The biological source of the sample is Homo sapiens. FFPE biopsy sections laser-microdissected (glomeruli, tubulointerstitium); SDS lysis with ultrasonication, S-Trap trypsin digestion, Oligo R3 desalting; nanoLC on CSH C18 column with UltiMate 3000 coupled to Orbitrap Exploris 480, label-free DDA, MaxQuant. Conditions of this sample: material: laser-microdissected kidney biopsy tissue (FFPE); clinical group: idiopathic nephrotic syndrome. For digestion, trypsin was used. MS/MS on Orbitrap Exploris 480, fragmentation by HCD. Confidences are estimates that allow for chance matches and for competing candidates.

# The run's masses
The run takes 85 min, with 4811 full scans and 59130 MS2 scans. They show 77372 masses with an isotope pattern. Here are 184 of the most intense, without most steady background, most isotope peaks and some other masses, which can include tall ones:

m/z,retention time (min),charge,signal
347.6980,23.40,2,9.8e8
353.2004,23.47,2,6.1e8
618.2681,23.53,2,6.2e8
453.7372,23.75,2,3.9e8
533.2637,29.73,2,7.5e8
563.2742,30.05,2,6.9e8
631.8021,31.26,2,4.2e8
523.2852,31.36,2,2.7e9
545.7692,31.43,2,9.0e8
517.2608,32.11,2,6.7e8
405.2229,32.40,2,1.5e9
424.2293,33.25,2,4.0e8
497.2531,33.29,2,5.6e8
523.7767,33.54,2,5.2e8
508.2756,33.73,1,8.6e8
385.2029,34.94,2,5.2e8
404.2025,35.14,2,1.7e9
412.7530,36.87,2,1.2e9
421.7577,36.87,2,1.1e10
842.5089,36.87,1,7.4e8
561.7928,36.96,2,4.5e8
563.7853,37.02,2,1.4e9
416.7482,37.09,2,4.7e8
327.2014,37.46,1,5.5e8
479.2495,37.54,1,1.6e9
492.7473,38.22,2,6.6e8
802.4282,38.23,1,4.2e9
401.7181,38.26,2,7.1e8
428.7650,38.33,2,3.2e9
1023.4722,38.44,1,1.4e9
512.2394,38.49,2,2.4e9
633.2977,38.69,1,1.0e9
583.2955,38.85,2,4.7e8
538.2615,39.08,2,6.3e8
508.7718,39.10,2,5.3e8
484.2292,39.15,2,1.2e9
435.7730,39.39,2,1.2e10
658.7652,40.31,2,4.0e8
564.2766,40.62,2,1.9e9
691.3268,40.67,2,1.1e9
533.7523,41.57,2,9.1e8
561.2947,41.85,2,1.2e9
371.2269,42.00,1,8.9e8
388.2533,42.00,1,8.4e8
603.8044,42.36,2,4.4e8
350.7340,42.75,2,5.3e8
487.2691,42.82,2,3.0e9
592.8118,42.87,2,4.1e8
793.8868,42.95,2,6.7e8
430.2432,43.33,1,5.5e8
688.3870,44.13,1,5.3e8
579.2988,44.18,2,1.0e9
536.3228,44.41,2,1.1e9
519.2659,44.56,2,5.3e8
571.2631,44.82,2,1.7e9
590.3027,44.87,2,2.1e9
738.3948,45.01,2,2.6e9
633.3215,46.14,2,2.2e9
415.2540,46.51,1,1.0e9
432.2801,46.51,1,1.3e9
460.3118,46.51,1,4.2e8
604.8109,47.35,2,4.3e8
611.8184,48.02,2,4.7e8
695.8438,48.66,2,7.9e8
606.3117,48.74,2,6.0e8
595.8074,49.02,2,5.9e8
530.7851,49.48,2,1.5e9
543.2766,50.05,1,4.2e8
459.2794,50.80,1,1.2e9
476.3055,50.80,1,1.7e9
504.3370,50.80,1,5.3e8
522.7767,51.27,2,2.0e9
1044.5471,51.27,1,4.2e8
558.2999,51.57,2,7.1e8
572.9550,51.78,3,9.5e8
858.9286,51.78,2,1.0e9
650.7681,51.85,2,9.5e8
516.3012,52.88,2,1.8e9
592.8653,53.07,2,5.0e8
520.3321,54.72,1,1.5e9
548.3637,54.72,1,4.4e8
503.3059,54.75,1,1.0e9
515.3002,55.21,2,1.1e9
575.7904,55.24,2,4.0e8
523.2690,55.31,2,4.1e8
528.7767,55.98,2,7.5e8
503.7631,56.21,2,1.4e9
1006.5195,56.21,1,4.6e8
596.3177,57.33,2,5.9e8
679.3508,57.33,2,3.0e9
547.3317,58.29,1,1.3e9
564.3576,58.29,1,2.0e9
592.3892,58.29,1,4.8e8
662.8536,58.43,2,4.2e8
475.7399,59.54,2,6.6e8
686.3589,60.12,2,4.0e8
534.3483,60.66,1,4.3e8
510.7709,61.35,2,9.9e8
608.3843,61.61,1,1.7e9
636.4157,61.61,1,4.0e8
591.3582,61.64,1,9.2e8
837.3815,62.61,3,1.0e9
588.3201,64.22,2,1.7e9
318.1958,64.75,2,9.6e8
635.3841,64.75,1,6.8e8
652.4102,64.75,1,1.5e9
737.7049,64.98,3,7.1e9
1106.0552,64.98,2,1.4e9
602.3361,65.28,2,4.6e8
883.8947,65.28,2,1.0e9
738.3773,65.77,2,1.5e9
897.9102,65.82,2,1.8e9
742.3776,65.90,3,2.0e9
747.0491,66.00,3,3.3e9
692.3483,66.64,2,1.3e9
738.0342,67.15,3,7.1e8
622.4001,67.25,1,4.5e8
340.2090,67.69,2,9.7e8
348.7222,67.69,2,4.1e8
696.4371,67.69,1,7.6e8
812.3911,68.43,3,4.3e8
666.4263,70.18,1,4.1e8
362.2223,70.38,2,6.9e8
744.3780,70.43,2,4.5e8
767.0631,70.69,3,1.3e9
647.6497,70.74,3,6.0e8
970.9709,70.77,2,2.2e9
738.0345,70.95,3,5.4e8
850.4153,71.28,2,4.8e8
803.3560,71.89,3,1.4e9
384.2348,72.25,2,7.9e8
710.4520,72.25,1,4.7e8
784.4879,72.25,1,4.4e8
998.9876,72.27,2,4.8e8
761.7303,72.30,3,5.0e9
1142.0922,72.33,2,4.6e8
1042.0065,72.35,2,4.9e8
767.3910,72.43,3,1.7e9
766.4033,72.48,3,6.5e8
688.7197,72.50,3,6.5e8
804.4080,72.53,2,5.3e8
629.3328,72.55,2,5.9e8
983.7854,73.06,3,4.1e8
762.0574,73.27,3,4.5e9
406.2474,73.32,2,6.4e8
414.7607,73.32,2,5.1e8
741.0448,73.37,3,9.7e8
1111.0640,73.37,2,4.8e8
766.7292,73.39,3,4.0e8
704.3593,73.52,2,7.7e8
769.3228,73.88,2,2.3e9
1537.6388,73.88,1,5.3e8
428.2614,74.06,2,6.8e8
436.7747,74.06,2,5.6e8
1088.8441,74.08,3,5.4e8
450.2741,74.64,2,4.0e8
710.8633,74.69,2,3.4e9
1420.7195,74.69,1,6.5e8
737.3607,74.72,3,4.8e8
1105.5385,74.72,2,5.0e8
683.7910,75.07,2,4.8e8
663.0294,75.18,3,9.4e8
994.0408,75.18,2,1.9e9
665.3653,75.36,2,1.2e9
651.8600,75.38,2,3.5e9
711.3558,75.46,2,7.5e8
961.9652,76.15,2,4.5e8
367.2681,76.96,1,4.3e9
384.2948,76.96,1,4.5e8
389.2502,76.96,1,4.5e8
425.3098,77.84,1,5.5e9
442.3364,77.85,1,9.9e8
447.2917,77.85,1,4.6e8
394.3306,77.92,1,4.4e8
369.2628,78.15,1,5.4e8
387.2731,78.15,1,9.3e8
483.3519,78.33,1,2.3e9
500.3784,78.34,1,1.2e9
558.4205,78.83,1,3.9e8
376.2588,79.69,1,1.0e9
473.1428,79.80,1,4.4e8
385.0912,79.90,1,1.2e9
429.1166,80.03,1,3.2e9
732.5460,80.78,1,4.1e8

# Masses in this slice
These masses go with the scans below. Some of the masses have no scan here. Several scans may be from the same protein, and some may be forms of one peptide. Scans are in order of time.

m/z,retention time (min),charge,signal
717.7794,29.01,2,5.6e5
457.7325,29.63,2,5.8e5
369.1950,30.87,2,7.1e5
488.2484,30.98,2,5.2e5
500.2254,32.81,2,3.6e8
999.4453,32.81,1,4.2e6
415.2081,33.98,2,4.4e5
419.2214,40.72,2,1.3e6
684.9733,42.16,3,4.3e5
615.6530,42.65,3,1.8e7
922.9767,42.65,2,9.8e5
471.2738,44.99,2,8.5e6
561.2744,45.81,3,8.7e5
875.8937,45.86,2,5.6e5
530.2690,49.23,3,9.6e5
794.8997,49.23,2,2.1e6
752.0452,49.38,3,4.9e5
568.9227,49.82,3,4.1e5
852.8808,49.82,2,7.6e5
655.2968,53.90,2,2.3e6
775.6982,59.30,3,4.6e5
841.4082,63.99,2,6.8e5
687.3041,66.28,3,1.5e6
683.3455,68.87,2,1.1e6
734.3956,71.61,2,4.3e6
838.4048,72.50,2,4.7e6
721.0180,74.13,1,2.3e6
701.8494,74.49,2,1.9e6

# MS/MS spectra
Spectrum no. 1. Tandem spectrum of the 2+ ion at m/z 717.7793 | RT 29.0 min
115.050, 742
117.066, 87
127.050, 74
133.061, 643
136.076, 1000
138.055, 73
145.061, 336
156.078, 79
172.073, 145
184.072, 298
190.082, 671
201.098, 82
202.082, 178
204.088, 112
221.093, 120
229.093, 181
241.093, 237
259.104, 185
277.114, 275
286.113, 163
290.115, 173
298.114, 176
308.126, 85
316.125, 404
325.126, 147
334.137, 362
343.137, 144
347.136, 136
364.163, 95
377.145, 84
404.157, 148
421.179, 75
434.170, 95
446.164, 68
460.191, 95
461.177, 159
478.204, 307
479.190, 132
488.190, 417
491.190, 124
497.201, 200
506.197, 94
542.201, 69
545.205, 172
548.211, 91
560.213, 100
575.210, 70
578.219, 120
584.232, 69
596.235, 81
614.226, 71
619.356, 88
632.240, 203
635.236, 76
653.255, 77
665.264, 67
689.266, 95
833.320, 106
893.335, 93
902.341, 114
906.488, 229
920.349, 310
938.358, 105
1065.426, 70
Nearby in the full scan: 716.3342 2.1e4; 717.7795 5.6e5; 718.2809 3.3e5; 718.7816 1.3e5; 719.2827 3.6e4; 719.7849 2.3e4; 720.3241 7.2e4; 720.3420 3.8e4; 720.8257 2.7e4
Candidate peptides:
1. GGGGGGYGSGGSSYGSGGG - 99%
From: Keratin, type II cytoskeletal 1 (KRT1, P04264) (or a close relative), a common contaminant
Ion assignments: 115.05 is b2; 117.07 is int. GS-CO; 127.05 is int. GS-H2O; 133.06 is y2; 136.08 is imm(Y); 145.06 is int. GS; 172.07 is b3; 184.07 is int. GSG-H2O; 190.08 is y3; 201.10 is a4; 202.08 is int. GSG; 221.09 is int. GY; 229.09 is b4; 259.10 is y4-H2O; 277.11 is y4; 286.11 is b5; 290.12 is int. YGS-H2O; 308.13 is int. YGS; 316.13 is y5-H2O; 325.13 is b6-H2O; 334.14 is y5; 343.14 is b6; 478.20 is a7; 479.19 is y6-H2O; 488.19 is b7-H2O; 497.20 is y6; 506.20 is b7; 545.21 is b8-H2O; 584.23 is y7; 632.24 is b9-H2O; 653.26 is y8-H2O; 689.27 is b10-H2O; 833.32 is b12-H2O; 920.35 is b13-H2O; 938.36 is b13

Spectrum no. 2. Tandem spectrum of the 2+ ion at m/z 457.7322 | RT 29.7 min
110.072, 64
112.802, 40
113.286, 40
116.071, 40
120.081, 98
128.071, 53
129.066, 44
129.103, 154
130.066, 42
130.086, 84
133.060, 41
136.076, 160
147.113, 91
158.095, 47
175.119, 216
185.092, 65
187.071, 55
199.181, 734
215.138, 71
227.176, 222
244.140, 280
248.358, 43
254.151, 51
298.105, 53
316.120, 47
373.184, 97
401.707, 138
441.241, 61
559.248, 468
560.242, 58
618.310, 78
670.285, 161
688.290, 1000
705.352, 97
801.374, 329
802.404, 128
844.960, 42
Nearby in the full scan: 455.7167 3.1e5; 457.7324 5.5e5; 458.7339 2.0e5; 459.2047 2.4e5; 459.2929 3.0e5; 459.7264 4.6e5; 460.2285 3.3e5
Candidate peptides:
1. LLEGEES[Dehydrated]R - 80%
2. LLEGEE[Dehydrated]SR - 5%
From: Keratin, type II cytoskeletal 1 (KRT1, P04264) (or a close relative), a common contaminant
Ion assignments, assuming the first: 158.10 is y1-NH3; 175.12 is y1; 187.07 is int. EG; 199.18 is a2; 227.18 is b2; 244.14 is y2; 373.18 is y3; 559.25 is y5; 670.29 is y6-H2O; 688.29 is y6; 801.37 is y7

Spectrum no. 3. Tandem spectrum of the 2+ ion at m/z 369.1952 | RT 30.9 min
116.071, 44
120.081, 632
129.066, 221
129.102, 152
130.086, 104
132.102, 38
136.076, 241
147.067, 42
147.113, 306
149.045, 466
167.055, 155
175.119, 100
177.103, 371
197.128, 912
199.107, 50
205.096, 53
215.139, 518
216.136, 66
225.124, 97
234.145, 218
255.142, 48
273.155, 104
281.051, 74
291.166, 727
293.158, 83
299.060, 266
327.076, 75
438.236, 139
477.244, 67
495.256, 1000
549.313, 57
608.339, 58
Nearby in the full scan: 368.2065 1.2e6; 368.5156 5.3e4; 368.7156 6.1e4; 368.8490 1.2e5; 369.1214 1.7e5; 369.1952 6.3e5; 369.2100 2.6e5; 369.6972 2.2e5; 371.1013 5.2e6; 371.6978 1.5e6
Candidate peptides:
1. EIGFGSK - 99%
From: Parkinson disease protein 7 (PARK7, Q99497) (or a close relative)
Ion assignments: 120.08 is imm(F); 129.10 is y1-H2O; 130.09 is y1-NH3; 147.11 is y1; 177.10 is int. GF-CO; 205.10 is int. GF; 215.14 is a2; 216.14 is y2-H2O; 225.12 is b2-H2O; 234.15 is y2; 273.16 is y3-H2O; 291.17 is y3; 438.24 is y4; 477.24 is y5-H2O; 495.26 is y5; 608.34 is y6

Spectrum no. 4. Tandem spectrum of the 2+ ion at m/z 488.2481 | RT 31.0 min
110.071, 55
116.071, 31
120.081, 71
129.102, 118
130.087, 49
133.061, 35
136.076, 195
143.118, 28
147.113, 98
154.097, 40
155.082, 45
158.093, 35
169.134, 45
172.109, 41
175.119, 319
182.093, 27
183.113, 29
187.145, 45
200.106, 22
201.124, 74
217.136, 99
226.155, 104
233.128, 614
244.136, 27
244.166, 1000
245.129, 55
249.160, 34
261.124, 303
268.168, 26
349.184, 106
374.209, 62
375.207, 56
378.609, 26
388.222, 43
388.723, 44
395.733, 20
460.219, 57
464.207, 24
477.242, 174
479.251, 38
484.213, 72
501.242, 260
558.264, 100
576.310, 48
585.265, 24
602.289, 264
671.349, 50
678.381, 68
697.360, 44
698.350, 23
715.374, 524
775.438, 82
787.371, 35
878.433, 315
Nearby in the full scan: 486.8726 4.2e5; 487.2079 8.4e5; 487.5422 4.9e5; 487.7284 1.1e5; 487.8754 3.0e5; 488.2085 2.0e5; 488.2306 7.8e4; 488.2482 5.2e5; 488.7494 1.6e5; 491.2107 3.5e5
Candidate peptides:
1. PYLTPNDR - 99%
From: Aminopeptidase N (ANPEP, P15144)
Ion assignments: 136.08 is imm(Y); 158.09 is y1-NH3; 175.12 is y1; 233.13 is a2; 261.12 is b2; 349.18 is y6-H2O++; 374.21 is b3; 484.21 is y4-NH3; 501.24 is y4; 585.27 is y5-NH3; 602.29 is y5; 697.36 is y6-H2O; 698.35 is y6-NH3; 715.37 is y6; 878.43 is y7

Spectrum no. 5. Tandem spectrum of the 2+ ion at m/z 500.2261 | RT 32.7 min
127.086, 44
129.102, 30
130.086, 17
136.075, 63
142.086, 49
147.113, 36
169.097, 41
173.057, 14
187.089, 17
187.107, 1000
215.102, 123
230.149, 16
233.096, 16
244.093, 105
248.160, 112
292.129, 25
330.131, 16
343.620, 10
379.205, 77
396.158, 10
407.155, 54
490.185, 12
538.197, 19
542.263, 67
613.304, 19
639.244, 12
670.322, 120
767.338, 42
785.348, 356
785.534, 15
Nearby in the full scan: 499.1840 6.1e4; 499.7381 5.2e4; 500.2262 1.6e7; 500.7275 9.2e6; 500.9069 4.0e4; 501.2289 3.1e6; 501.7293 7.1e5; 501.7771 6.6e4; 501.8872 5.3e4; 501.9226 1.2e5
Candidate peptides:
1. DVDGAYMTK - 99%
From: Keratin, type II cytoskeletal 1 (KRT1, P04264) (or a close relative), a common contaminant
Ion assignments: 129.10 is y1-H2O; 130.09 is y1-NH3; 136.08 is imm(Y); 147.11 is y1; 173.06 is int. DG; 187.11 is a2; 215.10 is b2; 230.15 is y2-H2O; 233.10 is int. MT; 244.09 is int. DGA; 248.16 is y2; 292.13 is int. GAY; 330.13 is b3; 379.21 is y3; 396.16 is int. YMT; 407.16 is int. DGAY; 542.26 is y4; 613.30 is y5; 670.32 is y6; 767.34 is y7-H2O; 785.35 is y7

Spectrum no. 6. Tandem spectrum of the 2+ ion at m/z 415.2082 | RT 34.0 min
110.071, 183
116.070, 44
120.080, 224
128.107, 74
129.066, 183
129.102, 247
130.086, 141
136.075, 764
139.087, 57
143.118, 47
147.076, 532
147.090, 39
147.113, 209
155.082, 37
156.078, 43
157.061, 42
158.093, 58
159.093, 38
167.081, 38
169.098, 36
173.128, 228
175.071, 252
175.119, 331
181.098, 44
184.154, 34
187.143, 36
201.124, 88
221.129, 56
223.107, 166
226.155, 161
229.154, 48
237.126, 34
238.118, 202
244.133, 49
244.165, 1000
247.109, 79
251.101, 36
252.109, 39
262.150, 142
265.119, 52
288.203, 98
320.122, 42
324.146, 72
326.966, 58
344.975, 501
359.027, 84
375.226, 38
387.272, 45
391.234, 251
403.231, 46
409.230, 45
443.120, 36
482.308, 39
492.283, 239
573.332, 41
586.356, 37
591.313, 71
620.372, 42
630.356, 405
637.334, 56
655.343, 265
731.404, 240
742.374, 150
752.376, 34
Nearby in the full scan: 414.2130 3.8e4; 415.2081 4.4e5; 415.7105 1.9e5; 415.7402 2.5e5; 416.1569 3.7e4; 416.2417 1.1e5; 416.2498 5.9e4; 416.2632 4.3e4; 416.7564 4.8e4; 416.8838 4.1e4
Candidate peptides:
1. SSYTFPK - 99%
From: Enoyl-CoA delta isomerase 2 (ECI2, O75521)
Ion assignments: 120.08 is imm(F); 129.10 is y1-H2O; 130.09 is y1-NH3; 136.08 is imm(Y); 147.08 is a2; 147.11 is y1; 157.06 is b2-H2O; 175.07 is b2; 223.11 is int. SY-CO; 226.16 is y2-H2O; 244.17 is y2; 247.11 is int. YT-H2O; 251.10 is int. SY; 265.12 is int. YT; 320.12 is b3-H2O; 391.23 is y3; 492.28 is y4; 637.33 is y5-H2O; 655.34 is y5; 742.37 is y6

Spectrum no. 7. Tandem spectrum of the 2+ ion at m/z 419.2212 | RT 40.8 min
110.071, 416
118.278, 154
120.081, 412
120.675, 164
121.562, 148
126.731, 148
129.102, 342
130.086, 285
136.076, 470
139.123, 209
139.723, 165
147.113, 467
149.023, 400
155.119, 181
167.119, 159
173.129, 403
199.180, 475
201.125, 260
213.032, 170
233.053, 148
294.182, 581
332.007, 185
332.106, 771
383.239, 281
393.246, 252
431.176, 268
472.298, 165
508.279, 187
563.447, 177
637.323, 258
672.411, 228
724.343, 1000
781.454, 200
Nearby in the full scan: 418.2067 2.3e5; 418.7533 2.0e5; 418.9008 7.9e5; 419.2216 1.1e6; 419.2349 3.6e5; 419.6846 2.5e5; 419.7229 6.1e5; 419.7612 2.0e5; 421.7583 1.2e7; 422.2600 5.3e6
Candidate peptides:
1. LSEDVFK - 99%
From: Aminopeptidase N (ANPEP, P15144)
Ion assignments: 120.08 is imm(F); 129.10 is y1-H2O; 130.09 is y1-NH3; 147.11 is y1; 173.13 is a2; 201.13 is b2; 294.18 is y2; 393.25 is y3; 431.18 is int. SEDV; 508.28 is y4; 637.32 is y5; 724.34 is y6

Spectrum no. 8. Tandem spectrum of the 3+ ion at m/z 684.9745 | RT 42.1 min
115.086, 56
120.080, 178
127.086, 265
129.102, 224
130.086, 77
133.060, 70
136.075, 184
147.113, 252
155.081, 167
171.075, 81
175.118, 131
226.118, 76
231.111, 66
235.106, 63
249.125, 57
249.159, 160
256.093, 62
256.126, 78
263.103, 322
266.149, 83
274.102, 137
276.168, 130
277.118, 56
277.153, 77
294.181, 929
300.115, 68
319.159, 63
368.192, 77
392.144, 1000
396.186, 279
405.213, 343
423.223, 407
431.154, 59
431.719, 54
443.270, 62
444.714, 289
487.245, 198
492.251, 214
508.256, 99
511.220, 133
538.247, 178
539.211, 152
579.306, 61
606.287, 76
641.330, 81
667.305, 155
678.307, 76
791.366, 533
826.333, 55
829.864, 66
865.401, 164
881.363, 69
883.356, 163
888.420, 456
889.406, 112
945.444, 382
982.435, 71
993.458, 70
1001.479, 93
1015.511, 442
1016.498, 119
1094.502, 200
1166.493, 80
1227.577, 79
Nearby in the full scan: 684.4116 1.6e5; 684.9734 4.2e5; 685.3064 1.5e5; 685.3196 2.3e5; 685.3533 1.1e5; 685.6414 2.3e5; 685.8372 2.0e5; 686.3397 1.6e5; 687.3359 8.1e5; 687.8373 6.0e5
Candidate peptides:
1. GPP[Oxidation]GAP[Oxidation]GEMGPQGPP[Oxidation]GEP[Oxidation]GFR - 30%
2. GPP[Oxidation]GAPGEM[Oxidation]GPQGPP[Oxidation]GEP[Oxidation]GFR - 5%
From: Collagen alpha-2(IV) chain (COL4A2, P08572), if the peptide is right
Ion assignments, assuming the first: 120.08 is imm(F); 127.09 is a2; 155.08 is b2; 175.12 is y1; 300.12 is int. P[Oxidation]GE; 368.19 is a5; 396.19 is b5; 444.71 is y8++; 492.25 is y4; 791.37 is y7; 826.33 is b9; 883.36 is b10; 888.42 is y8; 945.44 is y9; 1227.58 is y12

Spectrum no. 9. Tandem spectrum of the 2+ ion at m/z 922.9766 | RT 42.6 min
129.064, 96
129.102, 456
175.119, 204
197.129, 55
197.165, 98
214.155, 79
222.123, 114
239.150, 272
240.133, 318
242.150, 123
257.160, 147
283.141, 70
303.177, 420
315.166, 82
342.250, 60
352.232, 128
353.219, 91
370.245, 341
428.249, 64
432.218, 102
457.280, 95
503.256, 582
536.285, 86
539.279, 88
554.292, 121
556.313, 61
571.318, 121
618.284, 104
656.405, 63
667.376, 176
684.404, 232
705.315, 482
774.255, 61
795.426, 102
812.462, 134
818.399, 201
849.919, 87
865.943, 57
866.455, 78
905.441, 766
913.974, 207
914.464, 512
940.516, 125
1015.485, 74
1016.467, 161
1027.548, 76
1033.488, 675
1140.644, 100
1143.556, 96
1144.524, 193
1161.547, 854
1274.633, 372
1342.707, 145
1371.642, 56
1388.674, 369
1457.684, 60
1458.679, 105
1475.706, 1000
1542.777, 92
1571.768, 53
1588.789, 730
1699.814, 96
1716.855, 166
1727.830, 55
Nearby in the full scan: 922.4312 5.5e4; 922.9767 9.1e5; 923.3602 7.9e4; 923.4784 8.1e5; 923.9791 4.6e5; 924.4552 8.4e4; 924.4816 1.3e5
Candidate peptides:
1. KQISNLQQSISDAEQR - 99%
From: Keratin, type II cytoskeletal 1 (KRT1, P04264) (or a close relative), a common contaminant
Ion assignments: 175.12 is y1; 214.16 is int. QI-CO; 239.15 is b2-H2O; 240.13 is b2-NH3; 242.15 is int. QI; 257.16 is b2; 303.18 is y2; 315.17 is int. ISN; 342.25 is a3; 352.23 is b3-H2O; 353.22 is b3-NH3; 370.25 is b3; 428.25 is int. ISNL; 432.22 is y3; 457.28 is b4; 503.26 is y4; 554.29 is b5-NH3; 571.32 is b5; 618.28 is y5; 656.41 is a6; 667.38 is b6-NH3; 684.40 is b6; 705.32 is y6; 812.46 is b7; 818.40 is y7; 849.92 is y15-H2O++; 913.97 is p-H2O++; 914.46 is p-NH3++; 940.52 is b8; 1015.49 is y9-H2O; 1016.47 is y9-NH3; 1027.55 is b9; 1033.49 is y9; 1140.64 is b10; 1144.52 is y10-NH3; 1161.55 is y10; 1274.63 is y11; 1371.64 is y12-NH3; 1388.67 is y12; 1457.68 is y13-H2O; 1458.68 is y13-NH3; 1475.71 is y13; 1542.78 is b14; 1571.77 is y14-NH3; 1588.79 is y14; 1699.81 is y15-NH3; 1716.86 is y15

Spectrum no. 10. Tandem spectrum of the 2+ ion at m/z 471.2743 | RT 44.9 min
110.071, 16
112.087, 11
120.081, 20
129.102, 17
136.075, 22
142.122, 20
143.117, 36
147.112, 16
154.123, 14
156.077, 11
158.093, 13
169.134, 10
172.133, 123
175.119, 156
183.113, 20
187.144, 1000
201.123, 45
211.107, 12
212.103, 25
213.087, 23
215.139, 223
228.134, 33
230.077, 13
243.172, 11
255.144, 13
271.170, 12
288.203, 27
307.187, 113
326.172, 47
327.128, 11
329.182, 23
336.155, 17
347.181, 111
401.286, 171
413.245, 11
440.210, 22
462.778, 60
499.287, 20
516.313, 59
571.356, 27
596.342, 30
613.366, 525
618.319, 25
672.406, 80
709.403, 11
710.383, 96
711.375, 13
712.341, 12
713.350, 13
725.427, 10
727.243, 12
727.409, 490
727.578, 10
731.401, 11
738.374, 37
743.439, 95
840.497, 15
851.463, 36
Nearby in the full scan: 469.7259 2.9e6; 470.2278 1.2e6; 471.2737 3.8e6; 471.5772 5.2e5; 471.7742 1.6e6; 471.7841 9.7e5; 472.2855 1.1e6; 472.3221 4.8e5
Candidate peptides:
1. TLNPDLIR - 99%
From: Aminopeptidase N (ANPEP, P15144)
Ion assignments: 112.09 is imm(R-NH3); 158.09 is y1-NH3; 175.12 is y1; 187.14 is a2; 212.10 is int. NP; 213.09 is int. PD; 215.14 is b2; 228.13 is int. LN; 288.20 is y2; 307.19 is y5++; 326.17 is int. PDL; 327.13 is int. NPD; 329.18 is b3; 401.29 is y3; 440.21 is int. LNPD; 499.29 is y4-NH3; 516.31 is y4; 596.34 is y5-NH3; 613.37 is y5; 709.40 is y6-H2O; 710.38 is y6-NH3; 727.41 is y6; 840.50 is y7

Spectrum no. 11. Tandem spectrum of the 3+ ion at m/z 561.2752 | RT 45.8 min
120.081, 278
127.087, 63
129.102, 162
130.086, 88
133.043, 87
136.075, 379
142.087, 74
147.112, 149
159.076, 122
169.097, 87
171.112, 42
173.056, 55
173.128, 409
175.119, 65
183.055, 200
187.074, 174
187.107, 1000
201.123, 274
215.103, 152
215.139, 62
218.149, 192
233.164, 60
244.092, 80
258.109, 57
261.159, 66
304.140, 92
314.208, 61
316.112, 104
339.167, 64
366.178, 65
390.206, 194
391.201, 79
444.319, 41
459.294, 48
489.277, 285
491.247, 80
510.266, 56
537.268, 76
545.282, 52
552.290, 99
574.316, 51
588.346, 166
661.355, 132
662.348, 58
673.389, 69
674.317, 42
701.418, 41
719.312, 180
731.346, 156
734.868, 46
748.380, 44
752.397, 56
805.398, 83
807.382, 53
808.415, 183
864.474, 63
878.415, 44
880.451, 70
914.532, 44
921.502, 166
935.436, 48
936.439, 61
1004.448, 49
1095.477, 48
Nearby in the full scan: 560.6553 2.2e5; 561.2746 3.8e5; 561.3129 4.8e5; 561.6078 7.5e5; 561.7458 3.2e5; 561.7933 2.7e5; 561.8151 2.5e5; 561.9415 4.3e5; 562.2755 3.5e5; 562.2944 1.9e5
Candidate peptides:
1. DVDGAYMTK[Formyl]VDLQAK - 35%
From: Keratin, type II cytoskeletal 1 (KRT1, P04264) (or a close relative), a common contaminant, if the peptide is right
Ion assignments: 129.10 is y1-H2O; 130.09 is y1-NH3; 136.08 is imm(Y); 147.11 is y1; 187.11 is a2; 201.12 is y2-NH3; 215.10 is b2; 218.15 is y2; 244.09 is int. DGA; 459.29 is y4; 574.32 is y5; 673.39 is y6

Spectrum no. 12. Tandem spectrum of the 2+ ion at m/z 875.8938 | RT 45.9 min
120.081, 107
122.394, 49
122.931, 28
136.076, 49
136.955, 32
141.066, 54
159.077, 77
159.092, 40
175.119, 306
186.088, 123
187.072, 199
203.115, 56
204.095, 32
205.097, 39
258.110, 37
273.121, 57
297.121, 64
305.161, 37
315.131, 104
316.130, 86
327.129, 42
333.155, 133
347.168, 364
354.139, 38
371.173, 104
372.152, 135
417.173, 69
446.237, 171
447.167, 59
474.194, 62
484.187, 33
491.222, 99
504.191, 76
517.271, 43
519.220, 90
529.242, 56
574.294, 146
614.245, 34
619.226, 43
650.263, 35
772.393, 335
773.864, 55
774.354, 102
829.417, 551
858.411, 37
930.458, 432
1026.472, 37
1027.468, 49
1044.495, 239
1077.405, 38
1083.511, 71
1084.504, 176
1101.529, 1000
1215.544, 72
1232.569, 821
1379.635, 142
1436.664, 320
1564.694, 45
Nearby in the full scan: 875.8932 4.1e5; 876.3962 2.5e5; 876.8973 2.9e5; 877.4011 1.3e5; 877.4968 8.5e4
Candidate peptides:
1. GEQGFMGNTGPTGAVGDR - 99%
From: Collagen alpha-2(IV) chain (COL4A2, P08572)
Ion assignments: 120.08 is imm(F); 159.08 is a2; 175.12 is y1; 186.09 is int. QG; 187.07 is b2; 205.10 is int. GF; 258.11 is int. EQ; 273.12 is y2-NH3; 297.12 is b3-H2O; 315.13 is b3; 333.16 is int. QGF; 347.17 is y3; 354.14 is b4-H2O; 372.15 is b4; 446.24 is y4; 491.22 is a5; 517.27 is y5; 519.22 is b5; 574.29 is y6; 650.26 is b6; 772.39 is y8; 773.86 is y16-H2O++; 774.35 is y16-NH3++; 829.42 is y9; 930.46 is y10; 1027.47 is y11-NH3; 1044.50 is y11; 1083.51 is y12-H2O; 1084.50 is y12-NH3; 1101.53 is y12; 1215.54 is y13-NH3; 1232.57 is y13; 1379.64 is y14; 1436.66 is y15; 1564.69 is y16

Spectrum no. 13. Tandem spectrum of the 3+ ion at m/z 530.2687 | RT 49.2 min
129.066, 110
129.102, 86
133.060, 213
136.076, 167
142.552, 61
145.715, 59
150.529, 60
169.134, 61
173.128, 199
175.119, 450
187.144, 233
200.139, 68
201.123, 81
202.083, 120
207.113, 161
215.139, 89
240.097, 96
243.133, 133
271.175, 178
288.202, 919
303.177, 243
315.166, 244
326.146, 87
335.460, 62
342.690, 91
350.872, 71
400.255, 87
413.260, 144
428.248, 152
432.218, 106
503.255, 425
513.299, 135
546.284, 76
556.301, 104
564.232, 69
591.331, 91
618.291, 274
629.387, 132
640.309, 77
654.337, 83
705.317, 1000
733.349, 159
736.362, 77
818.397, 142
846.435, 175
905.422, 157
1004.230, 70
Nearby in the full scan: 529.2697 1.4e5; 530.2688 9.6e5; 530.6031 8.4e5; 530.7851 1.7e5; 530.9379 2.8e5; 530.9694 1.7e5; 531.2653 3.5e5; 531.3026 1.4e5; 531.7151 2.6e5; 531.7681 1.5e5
Compared with scan 9, the neutral mass is about 256.15 Da lighter. The peaks in common include that scan's y1, y2, y3, y4, y5, y6 and y7. Moved by the same mass: scan 9's b4 to 201.12 (b2 here), b5 to 315.17 (b3 here), b6 to 428.25 (b4 here), b7 to 556.30 (b5 here).
Candidate peptides:
1. ISNLQQSISDAEQR - 99%
From: Keratin, type II cytoskeletal 1 (KRT1, P04264) (or a close relative), a common contaminant
Ion assignments: 173.13 is a2; 175.12 is y1; 201.12 is b2; 202.08 is int. SN; 303.18 is y2; 315.17 is b3; 400.26 is a4; 428.25 is b4; 432.22 is y3; 503.26 is y4; 556.30 is b5; 618.29 is y5; 705.32 is y6; 818.40 is y7; 905.42 is y8

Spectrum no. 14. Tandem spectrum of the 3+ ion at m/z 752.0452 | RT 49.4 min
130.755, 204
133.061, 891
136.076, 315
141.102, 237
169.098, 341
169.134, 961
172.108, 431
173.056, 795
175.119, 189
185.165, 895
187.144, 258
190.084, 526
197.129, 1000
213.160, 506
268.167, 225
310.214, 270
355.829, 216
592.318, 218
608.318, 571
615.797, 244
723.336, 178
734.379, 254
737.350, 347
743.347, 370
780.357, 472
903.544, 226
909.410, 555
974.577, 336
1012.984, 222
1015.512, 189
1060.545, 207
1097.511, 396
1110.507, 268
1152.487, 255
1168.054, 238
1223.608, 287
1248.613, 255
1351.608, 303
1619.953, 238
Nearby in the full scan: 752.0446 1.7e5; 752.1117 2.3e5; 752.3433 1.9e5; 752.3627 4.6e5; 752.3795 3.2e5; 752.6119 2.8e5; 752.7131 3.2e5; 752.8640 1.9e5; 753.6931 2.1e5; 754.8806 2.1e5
Candidate peptides:
1. VLGLVNHAVAQNEEGDAAYQR - 90%
From: Enoyl-CoA hydratase domain-containing protein 2, mitochondrial (ECHDC2, Q86YB7)
Ion assignments: 136.08 is imm(Y); 175.12 is y1; 185.17 is a2; 213.16 is b2; 608.32 is y5; 723.34 is y6; 780.36 is y7; 903.54 is b9; 909.41 is y8; 974.58 is b10; 1012.98 is y19-NH3++; 1152.49 is y10; 1351.61 is y12

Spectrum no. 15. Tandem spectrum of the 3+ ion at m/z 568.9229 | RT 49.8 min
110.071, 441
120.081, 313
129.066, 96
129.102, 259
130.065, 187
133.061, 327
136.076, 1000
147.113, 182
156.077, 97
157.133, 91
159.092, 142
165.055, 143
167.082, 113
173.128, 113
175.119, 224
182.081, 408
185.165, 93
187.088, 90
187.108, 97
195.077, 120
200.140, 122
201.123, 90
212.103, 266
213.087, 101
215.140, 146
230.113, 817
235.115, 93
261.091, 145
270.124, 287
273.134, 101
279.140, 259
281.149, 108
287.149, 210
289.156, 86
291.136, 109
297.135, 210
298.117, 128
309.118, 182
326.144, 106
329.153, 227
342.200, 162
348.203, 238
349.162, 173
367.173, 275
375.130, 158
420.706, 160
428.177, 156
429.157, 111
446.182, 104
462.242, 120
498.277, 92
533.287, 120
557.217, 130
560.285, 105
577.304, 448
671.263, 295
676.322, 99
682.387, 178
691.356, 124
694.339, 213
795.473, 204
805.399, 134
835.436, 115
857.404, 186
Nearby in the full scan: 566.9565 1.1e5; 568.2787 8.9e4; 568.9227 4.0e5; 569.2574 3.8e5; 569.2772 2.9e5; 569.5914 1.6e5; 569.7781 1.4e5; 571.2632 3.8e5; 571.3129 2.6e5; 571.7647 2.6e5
Candidate peptides:
1. QWMENPNNNPIHPN - 99%
From: Aminopeptidase N (ANPEP, P15144)
Ion assignments: 110.07 is imm(H); 133.06 is y1; 159.09 is imm(W); 212.10 is y2-H2O; 213.09 is y2-NH3; 230.11 is y2; 287.15 is a2; 289.16 is y5++; 297.14 is b2-H2O; 298.12 is b2-NH3; 326.14 is int. NPN; 348.20 is int. PIH; 349.16 is y3-H2O; 367.17 is y3; 428.18 is b3-H2O; 429.16 is b3-NH3; 446.18 is b3; 462.24 is y4-H2O; 557.22 is b4-H2O; 560.29 is y5-NH3; 577.30 is y5; 671.26 is b5-H2O; 691.36 is y6; 805.40 is y7

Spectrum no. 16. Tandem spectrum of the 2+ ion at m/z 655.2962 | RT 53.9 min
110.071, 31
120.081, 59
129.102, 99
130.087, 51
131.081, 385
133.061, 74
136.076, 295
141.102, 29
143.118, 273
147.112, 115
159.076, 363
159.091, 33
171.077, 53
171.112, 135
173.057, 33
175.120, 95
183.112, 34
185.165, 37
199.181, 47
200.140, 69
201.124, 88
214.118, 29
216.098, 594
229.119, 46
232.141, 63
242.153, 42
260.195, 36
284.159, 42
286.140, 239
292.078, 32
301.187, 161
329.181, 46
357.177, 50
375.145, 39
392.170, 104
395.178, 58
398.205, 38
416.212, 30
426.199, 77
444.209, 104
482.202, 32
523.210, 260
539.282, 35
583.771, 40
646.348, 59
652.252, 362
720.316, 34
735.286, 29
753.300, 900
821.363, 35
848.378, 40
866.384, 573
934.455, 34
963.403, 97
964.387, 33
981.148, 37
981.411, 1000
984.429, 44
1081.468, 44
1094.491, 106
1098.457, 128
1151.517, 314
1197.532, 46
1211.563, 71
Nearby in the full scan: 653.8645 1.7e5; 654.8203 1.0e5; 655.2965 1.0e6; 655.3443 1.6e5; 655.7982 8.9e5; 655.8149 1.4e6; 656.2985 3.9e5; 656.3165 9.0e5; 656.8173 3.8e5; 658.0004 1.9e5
Candidate peptides:
1. SAGLDLTEMC[Carbamidomethyl]GR - 99%
From: Enoyl-CoA delta isomerase 1, mitochondrial (ECI1, P42126)
Ion assignments: 131.08 is a2; 143.12 is int. GL-CO; 159.08 is b2; 171.11 is int. GL; 175.12 is y1; 201.12 is int. LD-CO; 216.10 is b3; 229.12 is int. LD; 232.14 is y2; 286.14 is int. GLD; 292.08 is int. MC[Carbamidomethyl]; 301.19 is a4; 329.18 is b4; 357.18 is int. AGLD; 375.15 is y3-NH3; 392.17 is y3; 416.21 is a5; 426.20 is b5-H2O; 444.21 is b5; 482.20 is y8-H2O++; 523.21 is y4; 539.28 is b6-H2O; 652.25 is y5; 735.29 is y6-H2O; 753.30 is y6; 848.38 is y7-H2O; 866.38 is y7; 963.40 is y8-H2O; 964.39 is y8-NH3; 981.41 is y8; 1094.49 is y9; 1151.52 is y10

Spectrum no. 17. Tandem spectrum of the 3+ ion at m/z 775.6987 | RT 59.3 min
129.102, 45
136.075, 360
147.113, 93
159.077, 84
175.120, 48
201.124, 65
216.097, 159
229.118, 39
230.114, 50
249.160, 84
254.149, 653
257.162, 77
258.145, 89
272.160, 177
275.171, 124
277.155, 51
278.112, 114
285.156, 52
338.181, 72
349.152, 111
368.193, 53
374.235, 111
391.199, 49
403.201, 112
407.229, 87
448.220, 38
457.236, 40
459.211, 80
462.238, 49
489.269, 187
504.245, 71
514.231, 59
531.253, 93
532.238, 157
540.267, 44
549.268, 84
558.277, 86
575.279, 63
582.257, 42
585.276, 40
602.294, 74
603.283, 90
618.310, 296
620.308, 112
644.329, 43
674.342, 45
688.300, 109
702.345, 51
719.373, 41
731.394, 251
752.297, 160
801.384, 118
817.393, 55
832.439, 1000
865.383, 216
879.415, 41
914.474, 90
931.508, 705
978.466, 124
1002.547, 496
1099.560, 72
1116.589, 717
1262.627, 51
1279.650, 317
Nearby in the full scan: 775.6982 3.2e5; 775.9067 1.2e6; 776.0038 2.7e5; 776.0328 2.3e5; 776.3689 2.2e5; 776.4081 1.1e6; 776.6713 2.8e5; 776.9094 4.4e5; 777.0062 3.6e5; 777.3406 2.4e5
Candidate peptides:
1. SQMQTQISETNVILSM[Oxidation]DNNR - 90%
From: Keratin, type II cytoskeletal 1 (KRT1, P04264) (or a close relative), a common contaminant
Ion assignments: 175.12 is y1; 216.10 is b2; 403.20 is y3; 688.30 is y6-CH4SO; 752.30 is y6; 801.38 is y7-CH4SO; 817.39 is b7; 865.38 is y7; 914.47 is y8-CH4SO; 978.47 is y8

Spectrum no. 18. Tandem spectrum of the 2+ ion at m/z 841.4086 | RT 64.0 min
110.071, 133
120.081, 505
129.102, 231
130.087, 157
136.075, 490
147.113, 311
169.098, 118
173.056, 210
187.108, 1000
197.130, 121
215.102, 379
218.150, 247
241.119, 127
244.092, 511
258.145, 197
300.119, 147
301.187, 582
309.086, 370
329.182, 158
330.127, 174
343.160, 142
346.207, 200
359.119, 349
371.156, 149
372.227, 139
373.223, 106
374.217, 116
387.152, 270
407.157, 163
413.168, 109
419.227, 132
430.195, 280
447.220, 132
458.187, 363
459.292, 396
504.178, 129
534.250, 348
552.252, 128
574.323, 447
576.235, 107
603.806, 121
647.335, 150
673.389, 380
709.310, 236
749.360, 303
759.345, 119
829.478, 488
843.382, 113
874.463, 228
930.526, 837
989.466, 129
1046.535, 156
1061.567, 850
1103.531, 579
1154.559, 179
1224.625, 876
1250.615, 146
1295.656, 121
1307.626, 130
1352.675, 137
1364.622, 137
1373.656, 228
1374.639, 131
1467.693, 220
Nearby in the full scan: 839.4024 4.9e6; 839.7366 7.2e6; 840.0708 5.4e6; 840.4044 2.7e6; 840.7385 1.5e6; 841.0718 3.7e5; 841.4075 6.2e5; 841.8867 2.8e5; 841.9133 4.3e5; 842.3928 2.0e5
Relative to scan 5, this peptide measures about 682.37 Da heavier. The peaks in common include that scan's b2, b3 and y1. Moved by the same mass: scan 5's y2 to 930.53 (y8 here), y3 to 1061.57 (y9 here), y4 to 1224.63 (y10 here), y5 to 1295.66 (y11 here), y6 to 1352.68 (y12 here).
Candidate peptides:
1. DVDGAYMTK[Formyl]VDLQAK - 90%
From: Keratin, type II cytoskeletal 1 (KRT1, P04264) (or a close relative), a common contaminant
Ion assignments: 129.10 is y1-H2O; 130.09 is y1-NH3; 136.08 is imm(Y); 147.11 is y1; 173.06 is int. DG; 187.11 is a2; 215.10 is b2; 218.15 is y2; 244.09 is int. DGA; 258.15 is int. TK[Formyl]; 329.18 is y3-NH3; 330.13 is b3; 343.16 is int. VDGA; 346.21 is y3; 387.15 is b4; 407.16 is int. DGAY; 430.20 is a5; 458.19 is b5; 459.29 is y4; 552.25 is int. YMTK[Formyl]; 574.32 is y5; 603.81 is y10-H2O++; 673.39 is y6; 759.35 is b14-H2O++; 829.48 is y7; 930.53 is y8; 1061.57 is y9; 1224.63 is y10; 1295.66 is y11; 1352.68 is y12; 1467.69 is y13

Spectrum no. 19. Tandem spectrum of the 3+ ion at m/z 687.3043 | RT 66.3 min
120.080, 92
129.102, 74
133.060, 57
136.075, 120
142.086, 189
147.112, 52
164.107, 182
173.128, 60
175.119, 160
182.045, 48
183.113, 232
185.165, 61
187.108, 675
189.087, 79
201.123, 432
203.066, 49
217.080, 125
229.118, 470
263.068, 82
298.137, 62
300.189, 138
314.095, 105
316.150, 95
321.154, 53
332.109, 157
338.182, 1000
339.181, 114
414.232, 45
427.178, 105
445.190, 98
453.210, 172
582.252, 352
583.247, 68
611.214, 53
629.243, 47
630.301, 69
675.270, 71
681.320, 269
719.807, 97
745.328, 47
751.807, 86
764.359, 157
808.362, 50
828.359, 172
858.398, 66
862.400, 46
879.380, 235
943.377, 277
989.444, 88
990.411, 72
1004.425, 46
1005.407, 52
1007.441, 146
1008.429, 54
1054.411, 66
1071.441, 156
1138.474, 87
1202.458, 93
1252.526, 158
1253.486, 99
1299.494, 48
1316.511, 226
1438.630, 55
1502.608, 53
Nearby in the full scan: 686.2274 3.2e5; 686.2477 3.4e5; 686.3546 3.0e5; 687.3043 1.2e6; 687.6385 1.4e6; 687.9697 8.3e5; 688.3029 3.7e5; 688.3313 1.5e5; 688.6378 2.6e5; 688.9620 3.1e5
Candidate peptides:
1. LDSELK[Carboxymethyl]NMQDM[Oxidation]VEDYR - 75%
From: Keratin, type II cytoskeletal 1 (KRT1, P04264) (or a close relative), a common contaminant, if the peptide is right
Ion assignments: 136.08 is imm(Y); 175.12 is y1; 189.09 is int. SE-CO; 201.12 is a2; 203.07 is int. DS; 217.08 is int. SE; 229.12 is b2; 263.07 is int. DM[Oxidation]; 298.14 is b3-H2O; 316.15 is b3; 321.15 is y2-NH3; 332.11 is int. DSE; 338.18 is y2; 414.23 is int. LK[Carboxymethyl]N; 427.18 is b4-H2O; 445.19 is b4; 453.21 is y3; 582.25 is y4; 681.32 is y5; 751.81 is y11++; 764.36 is y6-CH4SO; 808.36 is y12++; 828.36 is y6; 879.38 is y7-CH4SO; 943.38 is y7; 989.44 is b8; 1007.44 is y8-CH4SO; 1054.41 is y8-NH3; 1071.44 is y8; 1252.53 is y10-CH4SO; 1299.49 is y10-NH3; 1316.51 is y10; 1438.63 is y11-CH4SO; 1502.61 is y11

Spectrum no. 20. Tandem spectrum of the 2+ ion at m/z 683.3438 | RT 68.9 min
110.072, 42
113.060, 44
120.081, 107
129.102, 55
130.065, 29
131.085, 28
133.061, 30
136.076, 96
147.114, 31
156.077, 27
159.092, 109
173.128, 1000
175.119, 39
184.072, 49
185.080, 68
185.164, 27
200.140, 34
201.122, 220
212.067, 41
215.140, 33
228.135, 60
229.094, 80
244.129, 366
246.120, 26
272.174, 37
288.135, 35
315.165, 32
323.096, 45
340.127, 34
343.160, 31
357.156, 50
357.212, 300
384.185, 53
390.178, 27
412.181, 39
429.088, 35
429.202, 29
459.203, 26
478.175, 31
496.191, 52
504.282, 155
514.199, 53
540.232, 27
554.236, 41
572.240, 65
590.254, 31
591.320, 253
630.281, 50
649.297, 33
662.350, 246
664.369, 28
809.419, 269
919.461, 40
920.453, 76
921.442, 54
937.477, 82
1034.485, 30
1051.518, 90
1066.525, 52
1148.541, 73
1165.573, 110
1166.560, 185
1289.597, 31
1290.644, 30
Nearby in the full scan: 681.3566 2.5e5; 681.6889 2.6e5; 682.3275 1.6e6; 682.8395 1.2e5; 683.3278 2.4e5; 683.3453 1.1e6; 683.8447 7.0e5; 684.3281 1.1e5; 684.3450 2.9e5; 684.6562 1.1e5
Candidate peptides:
1. SLNNQFASFID[Dehydrated]K - 90%
From: Keratin, type II cytoskeletal 1 (KRT1, P04264) (or a close relative), a common contaminant
Ion assignments: 120.08 is imm(F); 129.10 is y1-H2O; 147.11 is y1; 173.13 is a2; 200.14 is int. LN-CO; 201.12 is b2; 228.14 is int. LN; 229.09 is int. NN; 244.13 is y2; 315.17 is b3; 357.21 is y3; 390.18 is int. NQF; 412.18 is b4-NH3; 429.20 is b4; 504.28 is y4; 540.23 is b5-NH3; 591.32 is y5; 662.35 is y6; 809.42 is y7; 919.46 is y8-H2O; 920.45 is y8-NH3; 937.48 is y8; 1034.49 is y9-NH3; 1051.52 is y9; 1148.54 is y10-NH3; 1165.57 is y10

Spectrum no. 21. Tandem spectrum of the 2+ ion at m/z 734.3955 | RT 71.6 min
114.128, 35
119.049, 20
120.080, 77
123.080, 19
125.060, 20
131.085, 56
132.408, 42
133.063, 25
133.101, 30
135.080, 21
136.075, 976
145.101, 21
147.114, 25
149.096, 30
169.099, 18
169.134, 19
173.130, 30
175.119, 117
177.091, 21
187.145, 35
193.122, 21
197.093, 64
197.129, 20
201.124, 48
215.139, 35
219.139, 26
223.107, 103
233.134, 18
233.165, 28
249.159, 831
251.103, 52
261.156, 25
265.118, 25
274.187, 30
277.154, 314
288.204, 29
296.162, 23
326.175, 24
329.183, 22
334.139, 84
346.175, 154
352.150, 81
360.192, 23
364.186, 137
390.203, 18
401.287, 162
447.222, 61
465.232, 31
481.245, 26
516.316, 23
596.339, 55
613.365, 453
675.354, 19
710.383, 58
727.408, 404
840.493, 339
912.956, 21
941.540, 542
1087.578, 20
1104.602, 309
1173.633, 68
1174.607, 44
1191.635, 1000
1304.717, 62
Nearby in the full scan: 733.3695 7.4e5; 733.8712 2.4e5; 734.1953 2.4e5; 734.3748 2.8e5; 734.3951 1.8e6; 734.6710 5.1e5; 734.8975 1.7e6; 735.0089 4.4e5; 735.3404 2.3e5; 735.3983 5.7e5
Against scan 10, the neutral mass is about 526.24 Da heavier. The peaks in common include scan 10's y1, y2, y3, y4, y5, y6 and y7.
Candidate peptides:
1. YLSYTLNPDLIR - 99%
From: Aminopeptidase N (ANPEP, P15144)
Ion assignments: 136.08 is imm(Y); 175.12 is y1; 187.15 is int. TL-CO; 197.13 is int. TL-H2O; 201.12 is int. LS; 215.14 is int. TL; 223.11 is int. SY-CO; 249.16 is a2; 251.10 is int. SY; 265.12 is int. YT; 277.15 is b2; 288.20 is y2; 329.18 is int. TLN; 334.14 is int. SYT-H2O; 346.18 is b3-H2O; 352.15 is int. SYT; 364.19 is b3; 401.29 is y3; 465.23 is int. LSYT; 516.32 is y4; 596.34 is y5-NH3; 613.37 is y5; 710.38 is y6-NH3; 727.41 is y6; 840.49 is y7; 941.54 is y8; 1087.58 is y9-NH3; 1104.60 is y9; 1173.63 is y10-H2O; 1174.61 is y10-NH3; 1191.64 is y10; 1304.72 is y11

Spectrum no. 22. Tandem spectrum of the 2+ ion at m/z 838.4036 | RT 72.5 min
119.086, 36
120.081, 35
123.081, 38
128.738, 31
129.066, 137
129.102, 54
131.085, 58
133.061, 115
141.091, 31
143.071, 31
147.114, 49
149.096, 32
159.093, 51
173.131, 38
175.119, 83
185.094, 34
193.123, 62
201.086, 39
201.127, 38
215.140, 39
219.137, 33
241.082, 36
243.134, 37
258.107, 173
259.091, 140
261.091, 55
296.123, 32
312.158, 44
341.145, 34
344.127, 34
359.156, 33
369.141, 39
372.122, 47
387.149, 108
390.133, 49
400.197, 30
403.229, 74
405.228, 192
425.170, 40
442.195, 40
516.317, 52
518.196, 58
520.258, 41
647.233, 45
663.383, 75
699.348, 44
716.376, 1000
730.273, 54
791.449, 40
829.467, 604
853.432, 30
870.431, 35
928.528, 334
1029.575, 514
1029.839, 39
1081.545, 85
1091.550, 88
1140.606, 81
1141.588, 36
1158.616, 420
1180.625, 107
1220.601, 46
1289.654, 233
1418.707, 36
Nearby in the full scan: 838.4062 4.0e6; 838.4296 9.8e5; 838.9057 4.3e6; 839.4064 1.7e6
Candidate peptides:
1. GAEEMETVIPVDVMR - 99%
From: Parkinson disease protein 7 (PARK7, Q99497)
Ion assignments: 129.07 is b2; 175.12 is y1; 201.09 is int. AE; 241.08 is int. EE-H2O; 258.11 is b3; 259.09 is int. EE; 261.09 is int. EM; 312.16 is int. PVD; 359.16 is a4; 369.14 is b4-H2O; 372.12 is int. EEM-H2O; 387.15 is b4; 390.13 is int. EEM; 405.23 is y3; 518.20 is b5; 520.26 is y4; 647.23 is b6; 699.35 is y6-NH3; 716.38 is y6; 730.27 is b7-H2O; 829.47 is y7; 928.53 is y8; 1029.58 is y9; 1140.61 is y10-H2O; 1141.59 is y10-NH3; 1158.62 is y10; 1289.65 is y11; 1418.71 is y12

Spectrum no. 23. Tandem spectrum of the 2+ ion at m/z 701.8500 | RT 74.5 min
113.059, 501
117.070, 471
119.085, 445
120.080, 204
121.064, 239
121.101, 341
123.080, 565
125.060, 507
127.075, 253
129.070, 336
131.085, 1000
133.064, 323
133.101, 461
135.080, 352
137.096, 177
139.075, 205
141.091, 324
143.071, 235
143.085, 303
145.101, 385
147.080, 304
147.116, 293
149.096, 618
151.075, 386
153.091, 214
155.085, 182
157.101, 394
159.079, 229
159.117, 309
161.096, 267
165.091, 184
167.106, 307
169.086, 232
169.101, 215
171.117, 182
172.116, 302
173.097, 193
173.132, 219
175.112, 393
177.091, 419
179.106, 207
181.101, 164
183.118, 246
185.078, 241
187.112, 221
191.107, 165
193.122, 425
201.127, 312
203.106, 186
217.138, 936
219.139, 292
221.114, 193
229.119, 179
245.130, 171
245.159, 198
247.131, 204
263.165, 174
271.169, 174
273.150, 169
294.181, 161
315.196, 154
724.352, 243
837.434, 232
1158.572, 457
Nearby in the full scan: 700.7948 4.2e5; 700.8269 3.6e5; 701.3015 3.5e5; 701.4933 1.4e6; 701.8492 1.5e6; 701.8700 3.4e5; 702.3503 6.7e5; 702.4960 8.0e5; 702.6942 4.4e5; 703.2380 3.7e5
Candidate peptides:
1. MLSSFLSEDVFK - 90%
From: Aminopeptidase N (ANPEP, P15144)
Ion assignments: 120.08 is imm(F); 217.14 is a2; 245.13 is b2; 294.18 is y2; 724.35 is y6; 837.43 is y7; 1158.57 is y10

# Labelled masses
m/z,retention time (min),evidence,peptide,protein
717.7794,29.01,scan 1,GGGGGGYGSGGSSYGSGGG,"KRT1 (or a close relative), a contaminant"
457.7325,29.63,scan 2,LLEGEES[Dehydrated]R (site uncertain),"KRT1 (or a close relative), a contaminant"
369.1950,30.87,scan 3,EIGFGSK,PARK7 (or a close relative)
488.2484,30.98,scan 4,PYLTPNDR,ANPEP
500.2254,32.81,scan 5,DVDGAYMTK,"KRT1 (or a close relative), a contaminant"
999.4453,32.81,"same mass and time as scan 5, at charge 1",DVDGAYMTK,"KRT1 (or a close relative), a contaminant"
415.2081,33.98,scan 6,SSYTFPK,ECI2
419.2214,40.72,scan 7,LSEDVFK,ANPEP
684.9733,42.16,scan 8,GPP[Oxidation]GAP[Oxidation]GEMGPQGPP[Oxidation]GEP[Oxidation]GFR (only a guess),"COL4A2, if the peptide is right"
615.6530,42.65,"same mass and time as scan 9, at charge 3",KQISNLQQSISDAEQR,"KRT1 (or a close relative), a contaminant"
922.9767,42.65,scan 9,KQISNLQQSISDAEQR,"KRT1 (or a close relative), a contaminant"
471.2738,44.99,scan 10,TLNPDLIR,ANPEP
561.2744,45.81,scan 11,DVDGAYMTK[Formyl]VDLQAK (only a guess),"KRT1 (or a close relative), a contaminant, if the peptide is right"
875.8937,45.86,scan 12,GEQGFMGNTGPTGAVGDR,COL4A2
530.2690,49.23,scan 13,ISNLQQSISDAEQR,"KRT1 (or a close relative), a contaminant"
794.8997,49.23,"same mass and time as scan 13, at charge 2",ISNLQQSISDAEQR,"KRT1 (or a close relative), a contaminant"
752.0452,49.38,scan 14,VLGLVNHAVAQNEEGDAAYQR,ECHDC2
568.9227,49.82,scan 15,QWMENPNNNPIHPN,ANPEP
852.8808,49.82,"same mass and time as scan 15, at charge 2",QWMENPNNNPIHPN,ANPEP
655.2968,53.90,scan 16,SAGLDLTEMC[Carbamidomethyl]GR,ECI1
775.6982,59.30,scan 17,SQMQTQISETNVILSM[Oxidation]DNNR,"KRT1 (or a close relative), a contaminant"
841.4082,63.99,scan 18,DVDGAYMTK[Formyl]VDLQAK,"KRT1 (or a close relative), a contaminant"
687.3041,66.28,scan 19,LDSELK[Carboxymethyl]NMQDM[Oxidation]VEDYR (uncertain),"KRT1 (or a close relative), a contaminant, if the peptide is right"
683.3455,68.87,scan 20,SLNNQFASFID[Dehydrated]K,"KRT1 (or a close relative), a contaminant"
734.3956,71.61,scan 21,YLSYTLNPDLIR,ANPEP
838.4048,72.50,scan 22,GAEEMETVIPVDVMR,PARK7
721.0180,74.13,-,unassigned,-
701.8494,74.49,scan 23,MLSSFLSEDVFK,ANPEP

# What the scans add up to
- Scans 1, 2, 5, 9, 13, 17, 18 and 20: 8 peptides of Keratin, type II cytoskeletal 1 (KRT1, P04264), a common contaminant. These scans cover residues 186-197, 290-304, 324-343, 417-432, 485-492 and 519-537 of its 644 residues. 1 of the peptides could also come from a close relative. Scans 11 and 19 may belong here too.
- Scans 3 and 22: 2 peptides of Parkinson disease protein 7 (PARK7, Q99497). These scans cover residues 13-27 and 116-122 of its 189 residues. 1 of the peptides could also come from a close relative.
- Scans 4, 7, 10, 15, 21 and 23: 6 peptides of Aminopeptidase N (ANPEP, P15144). These scans cover residues 91-98, 486-497, 778-791 and 844-855 of its 967 residues.